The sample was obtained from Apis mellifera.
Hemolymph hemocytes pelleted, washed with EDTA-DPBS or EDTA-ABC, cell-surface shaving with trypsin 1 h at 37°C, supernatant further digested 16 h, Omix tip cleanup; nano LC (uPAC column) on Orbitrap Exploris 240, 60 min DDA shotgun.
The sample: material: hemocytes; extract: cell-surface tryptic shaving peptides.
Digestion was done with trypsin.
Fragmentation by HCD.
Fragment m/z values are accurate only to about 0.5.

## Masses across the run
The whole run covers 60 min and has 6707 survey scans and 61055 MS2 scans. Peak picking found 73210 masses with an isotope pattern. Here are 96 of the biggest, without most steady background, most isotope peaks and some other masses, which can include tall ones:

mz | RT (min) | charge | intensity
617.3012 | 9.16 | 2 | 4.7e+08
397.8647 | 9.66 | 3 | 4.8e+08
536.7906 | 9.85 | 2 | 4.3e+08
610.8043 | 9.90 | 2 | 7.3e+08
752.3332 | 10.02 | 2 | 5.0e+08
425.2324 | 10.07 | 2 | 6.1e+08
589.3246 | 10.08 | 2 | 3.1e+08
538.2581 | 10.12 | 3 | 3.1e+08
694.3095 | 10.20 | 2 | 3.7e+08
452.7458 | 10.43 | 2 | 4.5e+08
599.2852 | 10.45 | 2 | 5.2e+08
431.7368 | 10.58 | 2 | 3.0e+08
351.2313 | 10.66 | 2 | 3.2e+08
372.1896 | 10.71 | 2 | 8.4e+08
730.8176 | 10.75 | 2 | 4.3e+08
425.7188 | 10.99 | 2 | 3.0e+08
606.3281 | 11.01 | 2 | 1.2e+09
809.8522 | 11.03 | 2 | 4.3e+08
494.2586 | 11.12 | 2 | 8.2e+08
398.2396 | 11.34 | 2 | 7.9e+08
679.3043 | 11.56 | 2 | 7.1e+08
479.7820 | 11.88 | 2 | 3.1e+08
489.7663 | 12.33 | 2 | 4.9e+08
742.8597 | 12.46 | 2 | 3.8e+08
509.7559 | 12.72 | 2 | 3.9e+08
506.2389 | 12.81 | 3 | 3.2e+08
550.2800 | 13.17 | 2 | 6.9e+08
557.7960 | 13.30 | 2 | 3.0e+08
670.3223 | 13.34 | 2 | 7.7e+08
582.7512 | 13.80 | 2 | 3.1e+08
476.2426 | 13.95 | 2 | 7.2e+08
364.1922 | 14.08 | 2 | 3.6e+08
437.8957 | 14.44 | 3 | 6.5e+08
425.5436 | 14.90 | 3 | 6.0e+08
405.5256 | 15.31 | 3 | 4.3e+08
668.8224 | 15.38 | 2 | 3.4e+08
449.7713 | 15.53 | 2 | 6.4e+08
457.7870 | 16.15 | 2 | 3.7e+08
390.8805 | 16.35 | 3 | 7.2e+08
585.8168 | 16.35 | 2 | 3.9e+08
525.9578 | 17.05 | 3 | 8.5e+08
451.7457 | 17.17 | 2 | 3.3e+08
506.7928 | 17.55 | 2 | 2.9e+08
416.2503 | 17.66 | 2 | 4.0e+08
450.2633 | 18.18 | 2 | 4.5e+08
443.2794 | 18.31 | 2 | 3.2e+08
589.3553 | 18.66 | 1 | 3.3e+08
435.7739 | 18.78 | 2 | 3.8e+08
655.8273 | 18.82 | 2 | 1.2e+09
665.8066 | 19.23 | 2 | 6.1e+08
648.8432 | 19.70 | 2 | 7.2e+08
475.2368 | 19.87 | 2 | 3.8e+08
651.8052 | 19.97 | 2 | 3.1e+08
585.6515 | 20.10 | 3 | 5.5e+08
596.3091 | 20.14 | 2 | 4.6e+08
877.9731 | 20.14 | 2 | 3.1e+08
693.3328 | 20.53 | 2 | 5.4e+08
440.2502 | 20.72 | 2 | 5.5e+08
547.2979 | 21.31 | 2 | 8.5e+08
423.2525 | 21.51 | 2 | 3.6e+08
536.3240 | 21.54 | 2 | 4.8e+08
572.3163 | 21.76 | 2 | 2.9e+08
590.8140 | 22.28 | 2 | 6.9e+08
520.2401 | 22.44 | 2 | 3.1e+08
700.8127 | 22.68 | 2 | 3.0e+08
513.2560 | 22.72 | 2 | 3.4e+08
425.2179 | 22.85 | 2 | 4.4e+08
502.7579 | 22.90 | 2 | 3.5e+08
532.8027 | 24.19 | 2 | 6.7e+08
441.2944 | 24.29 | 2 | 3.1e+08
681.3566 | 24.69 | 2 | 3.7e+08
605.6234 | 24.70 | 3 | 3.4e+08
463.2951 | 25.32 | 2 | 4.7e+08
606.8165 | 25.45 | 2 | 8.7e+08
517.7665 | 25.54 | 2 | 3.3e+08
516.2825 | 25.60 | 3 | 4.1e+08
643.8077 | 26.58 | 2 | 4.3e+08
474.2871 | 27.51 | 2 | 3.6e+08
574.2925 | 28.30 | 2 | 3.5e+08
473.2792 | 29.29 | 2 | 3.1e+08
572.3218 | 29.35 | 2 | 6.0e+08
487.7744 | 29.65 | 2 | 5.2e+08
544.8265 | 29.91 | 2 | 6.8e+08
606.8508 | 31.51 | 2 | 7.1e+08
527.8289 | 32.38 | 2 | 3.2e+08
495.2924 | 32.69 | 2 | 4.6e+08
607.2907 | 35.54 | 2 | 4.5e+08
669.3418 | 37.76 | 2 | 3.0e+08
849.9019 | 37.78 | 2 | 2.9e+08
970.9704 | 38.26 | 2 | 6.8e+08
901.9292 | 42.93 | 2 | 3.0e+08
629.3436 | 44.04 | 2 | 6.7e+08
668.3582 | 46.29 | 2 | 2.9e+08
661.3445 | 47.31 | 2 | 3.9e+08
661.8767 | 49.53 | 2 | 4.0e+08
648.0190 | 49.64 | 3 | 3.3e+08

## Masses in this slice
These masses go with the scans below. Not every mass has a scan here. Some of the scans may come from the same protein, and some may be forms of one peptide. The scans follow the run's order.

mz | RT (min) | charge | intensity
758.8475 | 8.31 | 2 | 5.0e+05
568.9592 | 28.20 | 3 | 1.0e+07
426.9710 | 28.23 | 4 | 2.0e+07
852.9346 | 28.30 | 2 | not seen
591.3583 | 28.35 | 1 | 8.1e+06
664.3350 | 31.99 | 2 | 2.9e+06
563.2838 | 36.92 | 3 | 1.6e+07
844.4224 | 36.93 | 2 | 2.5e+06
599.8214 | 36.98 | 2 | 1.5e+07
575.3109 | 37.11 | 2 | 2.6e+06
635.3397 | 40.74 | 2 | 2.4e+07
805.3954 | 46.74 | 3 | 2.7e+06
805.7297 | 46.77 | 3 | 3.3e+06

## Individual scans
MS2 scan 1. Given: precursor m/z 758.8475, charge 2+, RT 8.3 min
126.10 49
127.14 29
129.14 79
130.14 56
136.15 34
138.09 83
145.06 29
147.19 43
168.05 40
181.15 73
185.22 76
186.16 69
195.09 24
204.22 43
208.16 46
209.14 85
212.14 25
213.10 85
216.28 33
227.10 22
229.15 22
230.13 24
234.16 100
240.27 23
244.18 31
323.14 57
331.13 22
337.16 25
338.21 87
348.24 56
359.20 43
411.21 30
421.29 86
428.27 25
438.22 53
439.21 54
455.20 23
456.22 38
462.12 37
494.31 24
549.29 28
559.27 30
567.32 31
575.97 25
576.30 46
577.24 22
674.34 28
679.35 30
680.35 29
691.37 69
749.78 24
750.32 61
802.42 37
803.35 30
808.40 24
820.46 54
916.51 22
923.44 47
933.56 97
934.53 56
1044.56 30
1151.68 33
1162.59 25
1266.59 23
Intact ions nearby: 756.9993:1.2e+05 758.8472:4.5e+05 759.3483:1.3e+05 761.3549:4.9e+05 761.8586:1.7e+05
Proposed peptide: QPETQLEDNNNSK
Posterior probability: 99%
Peaks accounted for:
126.10 49 ?
127.14 29 ?
129.14 79 y(1)-H2O
130.14 56 ?
136.15 34 ?
138.09 83 ?
145.06 29 ?
147.19 43 y(1)
168.05 40 ?
181.15 73 ?
185.22 76 ?
186.16 69 ?
195.09 24 ?
204.22 43 ?
208.16 46 b(2)-H2O
209.14 85 b(2)-NH3
212.14 25 ?
213.10 85 ?
216.28 33 ?
227.10 22 ?
229.15 22 ?
230.13 24 ?
234.16 100 y(2)
240.27 23 ?
244.18 31 ?
323.14 57 ?
331.13 22 y(3)-NH3
337.16 25 b(3)-H2O
338.21 87 b(3)-NH3
348.24 56 y(3)
359.20 43 ?
411.21 30 ?
421.29 86 ?
428.27 25 a(4)
438.22 53 b(4)-H2O
439.21 54 b(4)-NH3
455.20 23 ?
456.22 38 b(4)
462.12 37 ?
494.31 24 ?
549.29 28 ?
559.27 30 ?
567.32 31 b(5)-NH3
575.97 25 ?
576.30 46 y(5)
577.24 22 y(5)+i
674.34 28 y(6)-NH3
679.35 30 b(6)-H2O
680.35 29 ?
691.37 69 y(6)
749.78 24 precursor-H2O^2
750.32 61 ?
802.42 37 ?
803.35 30 ?
808.40 24 b(7)-H2O
820.46 54 y(7)
916.51 22 y(8)-NH3
923.44 47 b(8)-H2O
933.56 97 y(8)
934.53 56 y(8)+i
1044.56 30 y(9)-NH3
1151.68 33 ?
1162.59 25 y(10)
1266.59 23 b(11)-NH3

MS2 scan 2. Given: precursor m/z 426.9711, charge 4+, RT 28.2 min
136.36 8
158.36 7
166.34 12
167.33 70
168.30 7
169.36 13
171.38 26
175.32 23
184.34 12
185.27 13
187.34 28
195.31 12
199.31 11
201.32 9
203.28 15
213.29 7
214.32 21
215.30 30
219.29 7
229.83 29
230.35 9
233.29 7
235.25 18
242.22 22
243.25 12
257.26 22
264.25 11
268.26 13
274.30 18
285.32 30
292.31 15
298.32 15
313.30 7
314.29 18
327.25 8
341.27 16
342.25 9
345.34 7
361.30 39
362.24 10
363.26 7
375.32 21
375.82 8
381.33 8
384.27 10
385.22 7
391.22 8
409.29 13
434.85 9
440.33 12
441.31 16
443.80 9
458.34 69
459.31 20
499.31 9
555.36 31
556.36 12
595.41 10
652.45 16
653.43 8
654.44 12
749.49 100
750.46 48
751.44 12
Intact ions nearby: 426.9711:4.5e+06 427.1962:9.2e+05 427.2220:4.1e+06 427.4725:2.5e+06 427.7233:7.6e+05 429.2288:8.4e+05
Proposed peptide: QMVVDVFHPGHPSVR
Posterior probability: 99%
Peaks accounted for:
136.36 8 ?
158.36 7 ?
166.34 12 ?
167.33 70 ?
168.30 7 ?
169.36 13 ?
171.38 26 ?
175.32 23 y(1)
184.34 12 ?
185.27 13 ?
187.34 28 ?
195.31 12 ?
199.31 11 ?
201.32 9 ?
203.28 15 ?
213.29 7 ?
214.32 21 ?
215.30 30 ?
219.29 7 ?
229.83 29 y(4)^2 or b(4)^2
230.35 9 ?
233.29 7 ?
235.25 18 ?
242.22 22 b(2)-H2O
243.25 12 ?
257.26 22 y(2)-NH3
264.25 11 ?
268.26 13 ?
274.30 18 y(2)
285.32 30 ?
292.31 15 ?
298.32 15 ?
313.30 7 ?
314.29 18 ?
327.25 8 ?
341.27 16 b(3)-H2O
342.25 9 ?
345.34 7 y(9)^3
361.30 39 y(3)
362.24 10 y(3)+i
363.26 7 ?
375.32 21 y(7)^2
375.82 8 ?
381.33 8 ?
384.27 10 ?
385.22 7 ?
391.22 8 ?
409.29 13 ?
434.85 9 ?
440.33 12 b(4)-H2O or y(4)-H2O
441.31 16 b(4)-NH3 or y(4)-NH3
443.80 9 y(8)^2
458.34 69 y(4) or b(4)
459.31 20 ?
499.31 9 ?
555.36 31 b(5)-H2O
556.36 12 ?
595.41 10 y(5)
652.45 16 y(6)
653.43 8 y(6)+i
654.44 12 b(6)-H2O
749.49 100 y(7)
750.46 48 y(7)+i
751.44 12 ?

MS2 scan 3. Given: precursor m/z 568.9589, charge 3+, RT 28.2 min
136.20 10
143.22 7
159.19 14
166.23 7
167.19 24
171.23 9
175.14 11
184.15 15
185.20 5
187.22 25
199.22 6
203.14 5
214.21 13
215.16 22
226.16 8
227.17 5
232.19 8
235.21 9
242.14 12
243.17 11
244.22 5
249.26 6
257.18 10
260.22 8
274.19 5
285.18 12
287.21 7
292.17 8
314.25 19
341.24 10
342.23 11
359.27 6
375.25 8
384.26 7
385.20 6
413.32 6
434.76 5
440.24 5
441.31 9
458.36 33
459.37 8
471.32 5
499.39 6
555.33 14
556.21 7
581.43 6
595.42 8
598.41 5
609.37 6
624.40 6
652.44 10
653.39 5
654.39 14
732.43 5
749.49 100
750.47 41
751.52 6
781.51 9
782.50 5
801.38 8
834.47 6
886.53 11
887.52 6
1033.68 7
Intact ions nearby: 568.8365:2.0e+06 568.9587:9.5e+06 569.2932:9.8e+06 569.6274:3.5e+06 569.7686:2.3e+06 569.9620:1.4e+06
Same neutral mass as scan 2, at another charge and at about the same time. The peaks in common include that scan's y(1), y(2), y(5), y(6), y(7) and y(7)^2.
Proposed peptide: QMVVDVFHPGHPSVR
Posterior probability: 99%
Peaks accounted for:
136.20 10 ?
143.22 7 ?
159.19 14 ?
166.23 7 ?
167.19 24 ?
171.23 9 ?
175.14 11 y(1)
184.15 15 ?
185.20 5 ?
187.22 25 ?
199.22 6 ?
203.14 5 ?
214.21 13 ?
215.16 22 ?
226.16 8 ?
227.17 5 ?
232.19 8 a(2)
235.21 9 ?
242.14 12 b(2)-H2O
243.17 11 ?
244.22 5 ?
249.26 6 ?
257.18 10 y(2)-NH3
260.22 8 b(2)
274.19 5 y(2)
285.18 12 ?
287.21 7 ?
292.17 8 ?
314.25 19 ?
341.24 10 b(3)-H2O
342.23 11 b(3)-NH3
359.27 6 b(3)
375.25 8 y(7)^2
384.26 7 ?
385.20 6 ?
413.32 6 ?
434.76 5 ?
440.24 5 ?
441.31 9 b(4)-NH3 or y(4)-NH3
458.36 33 y(4) or b(4)
459.37 8 ?
471.32 5 ?
499.39 6 ?
555.33 14 b(5)-H2O
556.21 7 b(5)-H2O+i
581.43 6 ?
595.42 8 y(5)
598.41 5 ?
609.37 6 ?
624.40 6 ?
652.44 10 y(6)
653.39 5 y(6)+i
654.39 14 b(6)-H2O
732.43 5 y(7)-NH3
749.49 100 y(7)
750.47 41 y(7)+i
751.52 6 ?
781.51 9 ?
782.50 5 ?
801.38 8 ?
834.47 6 ?
886.53 11 y(8)
887.52 6 y(8)+i
1033.68 7 y(9)

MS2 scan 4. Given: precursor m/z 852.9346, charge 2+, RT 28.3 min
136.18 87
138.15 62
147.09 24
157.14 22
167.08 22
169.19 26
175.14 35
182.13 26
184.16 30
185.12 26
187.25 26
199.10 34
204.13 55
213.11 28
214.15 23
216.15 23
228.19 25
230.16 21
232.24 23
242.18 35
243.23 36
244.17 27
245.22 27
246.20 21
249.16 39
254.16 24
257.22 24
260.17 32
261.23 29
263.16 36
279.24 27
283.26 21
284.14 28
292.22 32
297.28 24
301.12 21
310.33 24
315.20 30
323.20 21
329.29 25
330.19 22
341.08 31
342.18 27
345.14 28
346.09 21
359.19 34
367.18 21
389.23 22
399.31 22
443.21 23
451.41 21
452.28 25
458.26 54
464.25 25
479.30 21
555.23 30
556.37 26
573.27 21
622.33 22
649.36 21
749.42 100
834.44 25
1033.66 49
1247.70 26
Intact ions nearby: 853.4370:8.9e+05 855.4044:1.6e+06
Same neutral mass as scan 3, in a different charge state and at about the same time. The peaks in common include that scan's b(2), b(3), y(1), y(7) and y(9).
Proposed peptide: QMVVDVFHPGHPSVR
Posterior probability: 99%
Peaks accounted for:
136.18 87 ?
138.15 62 ?
147.09 24 ?
157.14 22 y(1)-H2O
167.08 22 ?
169.19 26 ?
175.14 35 y(1)
182.13 26 ?
184.16 30 ?
185.12 26 ?
187.25 26 ?
199.10 34 ?
204.13 55 ?
213.11 28 ?
214.15 23 ?
216.15 23 ?
228.19 25 ?
230.16 21 ?
232.24 23 a(2)
242.18 35 b(2)-H2O
243.23 36 ?
244.17 27 ?
245.22 27 ?
246.20 21 ?
249.16 39 ?
254.16 24 ?
257.22 24 y(2)-NH3
260.17 32 b(2)
261.23 29 ?
263.16 36 ?
279.24 27 ?
283.26 21 ?
284.14 28 ?
292.22 32 ?
297.28 24 ?
301.12 21 ?
310.33 24 ?
315.20 30 ?
323.20 21 ?
329.29 25 ?
330.19 22 ?
341.08 31 b(3)-H2O
342.18 27 ?
345.14 28 ?
346.09 21 ?
359.19 34 b(3)
367.18 21 ?
389.23 22 ?
399.31 22 ?
443.21 23 ?
451.41 21 ?
452.28 25 ?
458.26 54 y(4) or b(4)
464.25 25 ?
479.30 21 ?
555.23 30 b(5)-H2O
556.37 26 ?
573.27 21 b(5)
622.33 22 ?
649.36 21 ?
749.42 100 y(7)
834.44 25 ?
1033.66 49 y(9)
1247.70 26 y(11) or b(11)

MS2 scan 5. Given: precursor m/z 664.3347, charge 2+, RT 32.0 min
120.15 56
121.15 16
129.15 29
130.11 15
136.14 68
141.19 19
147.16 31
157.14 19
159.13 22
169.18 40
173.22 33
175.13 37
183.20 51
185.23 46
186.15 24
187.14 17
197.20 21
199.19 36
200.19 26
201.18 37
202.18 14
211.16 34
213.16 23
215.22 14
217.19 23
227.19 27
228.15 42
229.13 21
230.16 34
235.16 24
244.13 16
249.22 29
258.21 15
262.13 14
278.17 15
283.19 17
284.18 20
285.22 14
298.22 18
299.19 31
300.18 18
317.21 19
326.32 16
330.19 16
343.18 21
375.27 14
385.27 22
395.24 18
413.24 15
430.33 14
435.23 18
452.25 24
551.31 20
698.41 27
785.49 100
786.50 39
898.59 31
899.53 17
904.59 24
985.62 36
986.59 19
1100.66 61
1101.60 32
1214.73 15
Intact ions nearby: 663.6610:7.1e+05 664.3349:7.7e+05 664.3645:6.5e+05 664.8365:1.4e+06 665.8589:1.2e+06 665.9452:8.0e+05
Proposed peptide: LNDSLSFVNYR
Posterior probability: 99%
Peaks accounted for:
120.15 56 imm. F
121.15 16 ?
129.15 29 ?
130.11 15 ?
136.14 68 imm. Y
141.19 19 ?
147.16 31 ?
157.14 19 y(1)-H2O
159.13 22 ?
169.18 40 ?
173.22 33 ?
175.13 37 y(1)
183.20 51 ?
185.23 46 ?
186.15 24 ?
187.14 17 ?
197.20 21 ?
199.19 36 ?
200.19 26 ?
201.18 37 ?
202.18 14 ?
211.16 34 b(2)-NH3
213.16 23 ?
215.22 14 ?
217.19 23 ?
227.19 27 ?
228.15 42 b(2)
229.13 21 ?
230.16 34 ?
235.16 24 ?
244.13 16 ?
249.22 29 ?
258.21 15 ?
262.13 14 ?
278.17 15 ?
283.19 17 ?
284.18 20 ?
285.22 14 ?
298.22 18 ?
299.19 31 ?
300.18 18 ?
317.21 19 ?
326.32 16 b(3)-NH3
330.19 16 ?
343.18 21 b(3)
375.27 14 ?
385.27 22 ?
395.24 18 ?
413.24 15 b(4)-NH3
430.33 14 b(4)
435.23 18 y(3)-NH3
452.25 24 y(3)
551.31 20 y(4)
698.41 27 y(5)
785.49 100 y(6)
786.50 39 y(6)+i
898.59 31 y(7)
899.53 17 y(7)+i
904.59 24 ?
985.62 36 y(8)
986.59 19 y(8)+i
1100.66 61 y(9)
1101.60 32 y(9)+i
1214.73 15 y(10)

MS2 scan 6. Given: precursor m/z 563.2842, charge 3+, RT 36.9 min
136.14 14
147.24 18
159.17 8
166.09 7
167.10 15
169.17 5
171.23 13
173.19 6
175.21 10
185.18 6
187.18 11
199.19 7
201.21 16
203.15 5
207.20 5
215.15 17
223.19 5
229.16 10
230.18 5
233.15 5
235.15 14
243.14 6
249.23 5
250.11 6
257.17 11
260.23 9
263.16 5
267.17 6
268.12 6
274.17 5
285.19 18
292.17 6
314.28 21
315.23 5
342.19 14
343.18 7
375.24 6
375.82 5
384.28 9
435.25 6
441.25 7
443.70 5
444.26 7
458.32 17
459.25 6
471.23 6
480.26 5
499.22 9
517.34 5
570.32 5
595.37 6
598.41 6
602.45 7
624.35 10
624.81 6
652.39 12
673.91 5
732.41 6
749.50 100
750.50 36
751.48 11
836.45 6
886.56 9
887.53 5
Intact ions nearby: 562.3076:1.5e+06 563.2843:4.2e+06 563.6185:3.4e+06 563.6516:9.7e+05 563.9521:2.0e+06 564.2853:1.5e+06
Relative to scan 4, the neutral mass is about 17.02 Da lighter. The peaks in common include scan 4's y(1) and y(7). Shifted by that mass: scan 4's b(2) to 243.14, b(3) to 342.19.
Proposed peptide: [-17.0265]-QMVVDVFHPGHPSVR
Posterior probability: 99%
Peaks accounted for:
136.14 14 ?
147.24 18 ?
159.17 8 ?
166.09 7 ?
167.10 15 ?
169.17 5 ?
171.23 13 ?
173.19 6 ?
175.21 10 y(1)
185.18 6 ?
187.18 11 ?
199.19 7 ?
201.21 16 ?
203.15 5 ?
207.20 5 ?
215.15 17 a(2)
223.19 5 ?
229.16 10 ?
230.18 5 ?
233.15 5 ?
235.15 14 ?
243.14 6 b(2)
249.23 5 ?
250.11 6 ?
257.17 11 y(2)-NH3
260.23 9 ?
263.16 5 ?
267.17 6 ?
268.12 6 ?
274.17 5 y(2)
285.19 18 ?
292.17 6 ?
314.28 21 a(3)
315.23 5 ?
342.19 14 b(3)
343.18 7 ?
375.24 6 y(7)^2
375.82 5 ?
384.28 9 ?
435.25 6 ?
441.25 7 ?
443.70 5 ?
444.26 7 ?
458.32 17 y(4)
459.25 6 y(4)+i
471.23 6 ?
480.26 5 ?
499.22 9 ?
517.34 5 y(9)^2
570.32 5 ?
595.37 6 y(5)
598.41 6 ?
602.45 7 ?
624.35 10 y(11)^2
624.81 6 ?
652.39 12 y(6)
673.91 5 y(12)^2
732.41 6 ?
749.50 100 y(7)
750.50 36 y(7)+i
751.48 11 ?
836.45 6 ?
886.56 9 y(8)
887.53 5 y(8)+i

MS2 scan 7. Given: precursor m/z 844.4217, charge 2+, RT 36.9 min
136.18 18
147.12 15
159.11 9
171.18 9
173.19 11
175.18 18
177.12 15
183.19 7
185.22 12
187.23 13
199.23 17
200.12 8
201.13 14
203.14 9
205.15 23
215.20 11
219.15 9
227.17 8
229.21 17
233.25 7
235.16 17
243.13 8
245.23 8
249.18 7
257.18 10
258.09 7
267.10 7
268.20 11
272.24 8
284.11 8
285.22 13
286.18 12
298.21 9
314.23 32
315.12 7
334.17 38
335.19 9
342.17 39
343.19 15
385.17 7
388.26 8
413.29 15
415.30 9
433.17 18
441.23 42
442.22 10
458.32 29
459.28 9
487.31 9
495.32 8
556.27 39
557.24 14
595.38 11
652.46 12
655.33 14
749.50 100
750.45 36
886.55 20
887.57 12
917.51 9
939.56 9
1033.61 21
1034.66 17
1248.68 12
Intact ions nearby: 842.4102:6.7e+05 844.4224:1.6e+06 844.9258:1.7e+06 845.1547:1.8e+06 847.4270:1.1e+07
The same neutral mass as scan 6, at another charge and at about the same time. Shared peaks include that scan's b(2), b(3), y(1), y(4), y(5), y(6), y(7) and y(8).
Proposed peptide: [-17.0265]-QMVVDVFHPGHPSVR
Posterior probability: 99%
Peaks accounted for:
136.18 18 ?
147.12 15 ?
159.11 9 ?
171.18 9 ?
173.19 11 ?
175.18 18 y(1)
177.12 15 ?
183.19 7 ?
185.22 12 ?
187.23 13 ?
199.23 17 ?
200.12 8 ?
201.13 14 ?
203.14 9 ?
205.15 23 ?
215.20 11 a(2)
219.15 9 ?
227.17 8 ?
229.21 17 ?
233.25 7 ?
235.16 17 ?
243.13 8 b(2)
245.23 8 ?
249.18 7 ?
257.18 10 y(2)-NH3
258.09 7 ?
267.10 7 ?
268.20 11 ?
272.24 8 ?
284.11 8 ?
285.22 13 ?
286.18 12 ?
298.21 9 ?
314.23 32 a(3)
315.12 7 ?
334.17 38 ?
335.19 9 ?
342.17 39 b(3)
343.19 15 ?
385.17 7 ?
388.26 8 ?
413.29 15 a(4)
415.30 9 ?
433.17 18 ?
441.23 42 b(4)
442.22 10 b(4)+i
458.32 29 y(4)
459.28 9 y(4)+i
487.31 9 ?
495.32 8 ?
556.27 39 b(5)
557.24 14 b(5)+i
595.38 11 y(5)
652.46 12 y(6)
655.33 14 b(6)
749.50 100 y(7)
750.45 36 y(7)+i
886.55 20 y(8)
887.57 12 y(8)+i
917.51 9 ?
939.56 9 b(8)
1033.61 21 y(9)
1034.66 17 y(9)+i
1248.68 12 ?

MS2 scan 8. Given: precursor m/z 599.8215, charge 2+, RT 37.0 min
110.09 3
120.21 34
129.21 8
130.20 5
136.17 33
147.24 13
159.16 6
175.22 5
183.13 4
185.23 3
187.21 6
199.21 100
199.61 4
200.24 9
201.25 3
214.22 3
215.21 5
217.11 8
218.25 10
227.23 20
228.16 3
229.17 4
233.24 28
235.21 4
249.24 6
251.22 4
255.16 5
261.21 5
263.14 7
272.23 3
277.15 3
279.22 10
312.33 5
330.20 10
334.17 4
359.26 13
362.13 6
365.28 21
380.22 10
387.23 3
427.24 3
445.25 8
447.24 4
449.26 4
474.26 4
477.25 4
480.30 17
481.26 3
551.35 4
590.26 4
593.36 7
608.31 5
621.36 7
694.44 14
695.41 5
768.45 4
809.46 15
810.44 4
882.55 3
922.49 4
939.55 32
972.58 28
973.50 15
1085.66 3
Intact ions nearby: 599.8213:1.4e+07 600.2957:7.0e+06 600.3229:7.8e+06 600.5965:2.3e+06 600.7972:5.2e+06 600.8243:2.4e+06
Proposed peptide: LIYDTLDFAK
Posterior probability: 99%
Peaks accounted for:
110.09 3 ?
120.21 34 imm. F
129.21 8 y(1)-H2O
130.20 5 ?
136.17 33 imm. Y
147.24 13 y(1)
159.16 6 ?
175.22 5 ?
183.13 4 ?
185.23 3 ?
187.21 6 ?
199.21 100 a(2)
199.61 4 ?
200.24 9 ?
201.25 3 ?
214.22 3 ?
215.21 5 ?
217.11 8 ?
218.25 10 y(2)
227.23 20 b(2)
228.16 3 ?
229.17 4 ?
233.24 28 ?
235.21 4 ?
249.24 6 ?
251.22 4 ?
255.16 5 ?
261.21 5 ?
263.14 7 ?
272.23 3 ?
277.15 3 ?
279.22 10 ?
312.33 5 ?
330.20 10 ?
334.17 4 ?
359.26 13 ?
362.13 6 ?
365.28 21 y(3)
380.22 10 ?
387.23 3 ?
427.24 3 ?
445.25 8 ?
447.24 4 ?
449.26 4 ?
474.26 4 ?
477.25 4 a(4)
480.30 17 y(4)
481.26 3 y(4)+i
551.35 4 ?
590.26 4 ?
593.36 7 y(5)
608.31 5 ?
621.36 7 ?
694.44 14 y(6)
695.41 5 y(6)+i
768.45 4 ?
809.46 15 y(7)
810.44 4 y(7)+i
882.55 3 ?
922.49 4 ?
939.55 32 ?
972.58 28 y(8)
973.50 15 y(8)+i
1085.66 3 y(9)

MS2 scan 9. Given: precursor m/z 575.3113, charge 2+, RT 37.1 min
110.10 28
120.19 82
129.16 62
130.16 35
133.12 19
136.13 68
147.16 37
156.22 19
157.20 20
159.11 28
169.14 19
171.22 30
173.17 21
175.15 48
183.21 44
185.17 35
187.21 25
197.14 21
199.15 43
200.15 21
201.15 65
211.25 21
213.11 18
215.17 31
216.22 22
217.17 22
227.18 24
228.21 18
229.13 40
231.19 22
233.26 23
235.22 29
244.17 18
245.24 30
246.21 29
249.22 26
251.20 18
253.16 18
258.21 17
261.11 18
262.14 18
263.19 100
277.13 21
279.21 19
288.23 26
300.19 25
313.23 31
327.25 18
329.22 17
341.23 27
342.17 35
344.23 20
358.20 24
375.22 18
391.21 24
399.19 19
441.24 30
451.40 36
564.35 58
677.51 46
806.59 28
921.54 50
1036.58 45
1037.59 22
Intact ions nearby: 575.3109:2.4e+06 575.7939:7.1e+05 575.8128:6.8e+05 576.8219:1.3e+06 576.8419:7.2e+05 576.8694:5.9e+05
Proposed peptide: LDDELLYLR
Posterior probability: 99%
Peaks accounted for:
110.10 28 ?
120.19 82 ?
129.16 62 ?
130.16 35 ?
133.12 19 ?
136.13 68 imm. Y
147.16 37 ?
156.22 19 ?
157.20 20 y(1)-H2O
159.11 28 ?
169.14 19 ?
171.22 30 ?
173.17 21 ?
175.15 48 y(1)
183.21 44 ?
185.17 35 ?
187.21 25 ?
197.14 21 ?
199.15 43 ?
200.15 21 ?
201.15 65 a(2)
211.25 21 ?
213.11 18 ?
215.17 31 ?
216.22 22 ?
217.17 22 ?
227.18 24 ?
228.21 18 ?
229.13 40 b(2)
231.19 22 ?
233.26 23 ?
235.22 29 ?
244.17 18 ?
245.24 30 ?
246.21 29 ?
249.22 26 ?
251.20 18 ?
253.16 18 ?
258.21 17 ?
261.11 18 ?
262.14 18 ?
263.19 100 ?
277.13 21 ?
279.21 19 ?
288.23 26 y(2)
300.19 25 ?
313.23 31 ?
327.25 18 ?
329.22 17 ?
341.23 27 ?
342.17 35 ?
344.23 20 b(3)
358.20 24 ?
375.22 18 ?
391.21 24 ?
399.19 19 ?
441.24 30 ?
451.40 36 y(3)
564.35 58 y(4)
677.51 46 y(5)
806.59 28 y(6)
921.54 50 y(7)
1036.58 45 y(8)
1037.59 22 y(8)+i

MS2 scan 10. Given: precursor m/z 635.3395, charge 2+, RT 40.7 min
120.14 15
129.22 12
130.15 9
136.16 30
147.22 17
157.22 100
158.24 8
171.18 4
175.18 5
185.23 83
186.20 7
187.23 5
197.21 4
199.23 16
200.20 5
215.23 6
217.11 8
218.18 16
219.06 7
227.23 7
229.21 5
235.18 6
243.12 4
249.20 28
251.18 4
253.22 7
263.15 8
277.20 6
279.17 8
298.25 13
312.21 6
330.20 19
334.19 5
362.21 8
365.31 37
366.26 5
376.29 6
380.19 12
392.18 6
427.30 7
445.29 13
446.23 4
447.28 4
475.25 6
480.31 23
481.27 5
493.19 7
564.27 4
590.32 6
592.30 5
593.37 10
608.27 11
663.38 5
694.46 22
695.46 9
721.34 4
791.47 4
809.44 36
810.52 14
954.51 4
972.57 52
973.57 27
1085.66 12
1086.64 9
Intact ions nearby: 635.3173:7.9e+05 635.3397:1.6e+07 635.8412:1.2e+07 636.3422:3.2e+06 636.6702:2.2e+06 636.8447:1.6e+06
Relative to scan 8, this peptide measures about 71.04 Da heavier. Recurring here: scan 8's y(2), y(3), y(4), y(5), y(6), y(7), y(8) and y(9). Moved by the same mass: that scan's b(2) to 298.25 (b(3) here).
Proposed peptide: ALIYDTLDFAK
Posterior probability: 99%
Peaks accounted for:
120.14 15 imm. F
129.22 12 y(1)-H2O
130.15 9 ?
136.16 30 imm. Y
147.22 17 y(1)
157.22 100 a(2)
158.24 8 ?
171.18 4 ?
175.18 5 ?
185.23 83 b(2)
186.20 7 ?
187.23 5 ?
197.21 4 ?
199.23 16 ?
200.20 5 ?
215.23 6 ?
217.11 8 ?
218.18 16 y(2)
219.06 7 ?
227.23 7 ?
229.21 5 ?
235.18 6 ?
243.12 4 ?
249.20 28 ?
251.18 4 ?
253.22 7 ?
263.15 8 ?
277.20 6 ?
279.17 8 ?
298.25 13 b(3)
312.21 6 ?
330.20 19 ?
334.19 5 ?
362.21 8 ?
365.31 37 y(3)
366.26 5 y(3)+i
376.29 6 ?
380.19 12 ?
392.18 6 ?
427.30 7 ?
445.29 13 ?
446.23 4 ?
447.28 4 ?
475.25 6 ?
480.31 23 y(4)
481.27 5 y(4)+i
493.19 7 ?
564.27 4 ?
590.32 6 ?
592.30 5 ?
593.37 10 y(5)
608.27 11 ?
663.38 5 ?
694.46 22 y(6)
695.46 9 y(6)+i
721.34 4 ?
791.47 4 y(7)-H2O
809.44 36 y(7)
810.52 14 y(7)+i
954.51 4 y(8)-H2O
972.57 52 y(8)
973.57 27 y(8)+i
1085.66 12 y(9)
1086.64 9 y(9)+i

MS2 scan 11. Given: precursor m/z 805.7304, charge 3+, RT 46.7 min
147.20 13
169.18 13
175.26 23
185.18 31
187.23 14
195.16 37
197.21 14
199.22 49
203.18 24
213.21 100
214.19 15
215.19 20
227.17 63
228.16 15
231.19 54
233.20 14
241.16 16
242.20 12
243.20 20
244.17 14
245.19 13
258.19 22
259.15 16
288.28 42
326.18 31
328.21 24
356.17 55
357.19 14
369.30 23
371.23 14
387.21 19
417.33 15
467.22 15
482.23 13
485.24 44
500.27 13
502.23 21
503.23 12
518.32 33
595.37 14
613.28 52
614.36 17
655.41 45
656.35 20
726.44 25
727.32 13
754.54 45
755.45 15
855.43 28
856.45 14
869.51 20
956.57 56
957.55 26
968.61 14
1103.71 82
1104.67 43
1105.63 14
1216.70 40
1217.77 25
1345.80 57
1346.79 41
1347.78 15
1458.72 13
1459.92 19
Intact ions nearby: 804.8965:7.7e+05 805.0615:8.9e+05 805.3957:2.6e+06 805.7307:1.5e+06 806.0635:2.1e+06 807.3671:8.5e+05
Proposed peptide: ETIPEEEQIEIFSDVHTELR picked at isotope +1
Posterior probability: 99%
Peaks accounted for:
147.20 13 ?
169.18 13 ?
175.26 23 y(1)
185.18 31 ?
187.23 14 ?
195.16 37 ?
197.21 14 ?
199.22 49 ?
203.18 24 a(2)
213.21 100 b(2)-H2O
214.19 15 ?
215.19 20 ?
227.17 63 ?
228.16 15 ?
231.19 54 b(2)
233.20 14 ?
241.16 16 ?
242.20 12 ?
243.20 20 ?
244.17 14 ?
245.19 13 ?
258.19 22 ?
259.15 16 ?
288.28 42 y(2)
326.18 31 b(3)-H2O
328.21 24 y(5)^2
356.17 55 ?
357.19 14 ?
369.30 23 ?
371.23 14 ?
387.21 19 ?
417.33 15 y(3)
467.22 15 ?
482.23 13 ?
485.24 44 ?
500.27 13 y(4)-H2O
502.23 21 ?
503.23 12 ?
518.32 33 y(4)
595.37 14 ?
613.28 52 ?
614.36 17 ?
655.41 45 y(5)
656.35 20 y(5)+i
726.44 25 ?
727.32 13 ?
754.54 45 y(6)
755.45 15 y(6)+i
855.43 28 ?
856.45 14 ?
869.51 20 y(7)
956.57 56 y(8)
957.55 26 y(8)+i
968.61 14 ?
1103.71 82 y(9)
1104.67 43 y(9)+i
1105.63 14 ?
1216.70 40 y(10)
1217.77 25 y(10)+i
1345.80 57 y(11)
1346.79 41 y(11)+i
1347.78 15 ?
1458.72 13 b(12) or y(12)
1459.92 19 ?

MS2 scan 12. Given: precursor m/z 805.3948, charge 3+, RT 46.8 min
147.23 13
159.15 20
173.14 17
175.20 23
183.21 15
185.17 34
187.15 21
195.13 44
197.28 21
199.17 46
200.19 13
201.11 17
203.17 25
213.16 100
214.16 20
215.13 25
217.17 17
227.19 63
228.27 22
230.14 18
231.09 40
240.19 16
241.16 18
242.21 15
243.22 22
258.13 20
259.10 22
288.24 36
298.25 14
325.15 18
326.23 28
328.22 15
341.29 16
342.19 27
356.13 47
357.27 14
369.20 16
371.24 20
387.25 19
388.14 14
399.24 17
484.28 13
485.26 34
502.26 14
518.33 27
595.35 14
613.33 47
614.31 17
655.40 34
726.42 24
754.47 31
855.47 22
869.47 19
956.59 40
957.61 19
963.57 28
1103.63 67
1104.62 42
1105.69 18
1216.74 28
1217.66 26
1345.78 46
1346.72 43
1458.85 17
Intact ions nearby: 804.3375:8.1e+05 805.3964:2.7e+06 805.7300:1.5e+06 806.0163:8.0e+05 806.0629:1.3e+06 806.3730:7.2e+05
Proposed peptide: ETIPEEEQIEIFSDVHTELR
Posterior probability: 99%
Peaks accounted for:
147.23 13 ?
159.15 20 ?
173.14 17 ?
175.20 23 y(1)
183.21 15 ?
185.17 34 ?
187.15 21 ?
195.13 44 ?
197.28 21 ?
199.17 46 ?
200.19 13 ?
201.11 17 ?
203.17 25 a(2)
213.16 100 b(2)-H2O
214.16 20 ?
215.13 25 ?
217.17 17 ?
227.19 63 ?
228.27 22 ?
230.14 18 ?
231.09 40 b(2)
240.19 16 ?
241.16 18 ?
242.21 15 ?
243.22 22 ?
258.13 20 ?
259.10 22 ?
288.24 36 y(2)
298.25 14 ?
325.15 18 ?
326.23 28 b(3)-H2O
328.22 15 y(5)^2
341.29 16 ?
342.19 27 ?
356.13 47 ?
357.27 14 ?
369.20 16 ?
371.24 20 ?
387.25 19 ?
388.14 14 ?
399.24 17 y(3)-H2O
484.28 13 ?
485.26 34 ?
502.26 14 ?
518.33 27 y(4)
595.35 14 ?
613.33 47 ?
614.31 17 ?
655.40 34 y(5)
726.42 24 ?
754.47 31 y(6)
855.47 22 ?
869.47 19 y(7)
956.59 40 y(8)
957.61 19 y(8)+i
963.57 28 ?
1103.63 67 y(9)
1104.62 42 y(9)+i
1105.69 18 ?
1216.74 28 y(10)
1217.66 26 y(10)+i
1345.78 46 y(11)
1346.72 43 y(11)+i
1458.85 17 y(12) or b(12)

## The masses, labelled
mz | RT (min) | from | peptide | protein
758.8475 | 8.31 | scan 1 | QPETQLEDNNNSK | Large ribosomal subunit protein bL19m (A0A7M7R909)
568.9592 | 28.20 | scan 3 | QMVVDVFHPGHPSVR | 40S ribosomal protein S24 (A0A7M7R585)
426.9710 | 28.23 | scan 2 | QMVVDVFHPGHPSVR | 40S ribosomal protein S24 (A0A7M7R585)
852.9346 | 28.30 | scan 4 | QMVVDVFHPGHPSVR | 40S ribosomal protein S24 (A0A7M7R585)
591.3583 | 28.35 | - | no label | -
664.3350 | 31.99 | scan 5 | LNDSLSFVNYR | Large ribosomal subunit protein bL19m (A0A7M7R909)
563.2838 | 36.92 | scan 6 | [-17.0265]-QMVVDVFHPGHPSVR | 40S ribosomal protein S24 (A0A7M7R585)
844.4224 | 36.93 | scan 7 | [-17.0265]-QMVVDVFHPGHPSVR | 40S ribosomal protein S24 (A0A7M7R585)
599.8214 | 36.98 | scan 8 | LIYDTLDFAK | 40S ribosomal protein S24 (A0A7M7R585)
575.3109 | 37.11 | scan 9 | LDDELLYLR | Large ribosomal subunit protein bL19m (A0A7M7R909)
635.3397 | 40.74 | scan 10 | ALIYDTLDFAK | 40S ribosomal protein S24 (A0A7M7R585)
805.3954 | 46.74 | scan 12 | ETIPEEEQIEIFSDVHTELR | Large ribosomal subunit protein bL19m (A0A7M7R909)
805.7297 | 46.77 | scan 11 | ETIPEEEQIEIFSDVHTELR picked at isotope +1 | Large ribosomal subunit protein bL19m (A0A7M7R909)

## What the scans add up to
- Scans 1, 5, 9, 11 and 12: 4 peptides of Large ribosomal subunit protein bL19m (552593, A0A7M7R909). These scans cover residues 33-45, 51-61, 172-180 and 260-279 of its 300 residues.
- Scans 2, 3, 4, 6, 7, 8 and 10: 3 peptides of 40S ribosomal protein S24 (LOC408799, A0A7M7R585). These scans cover residues 23-37 and 74-84 of its 132 residues.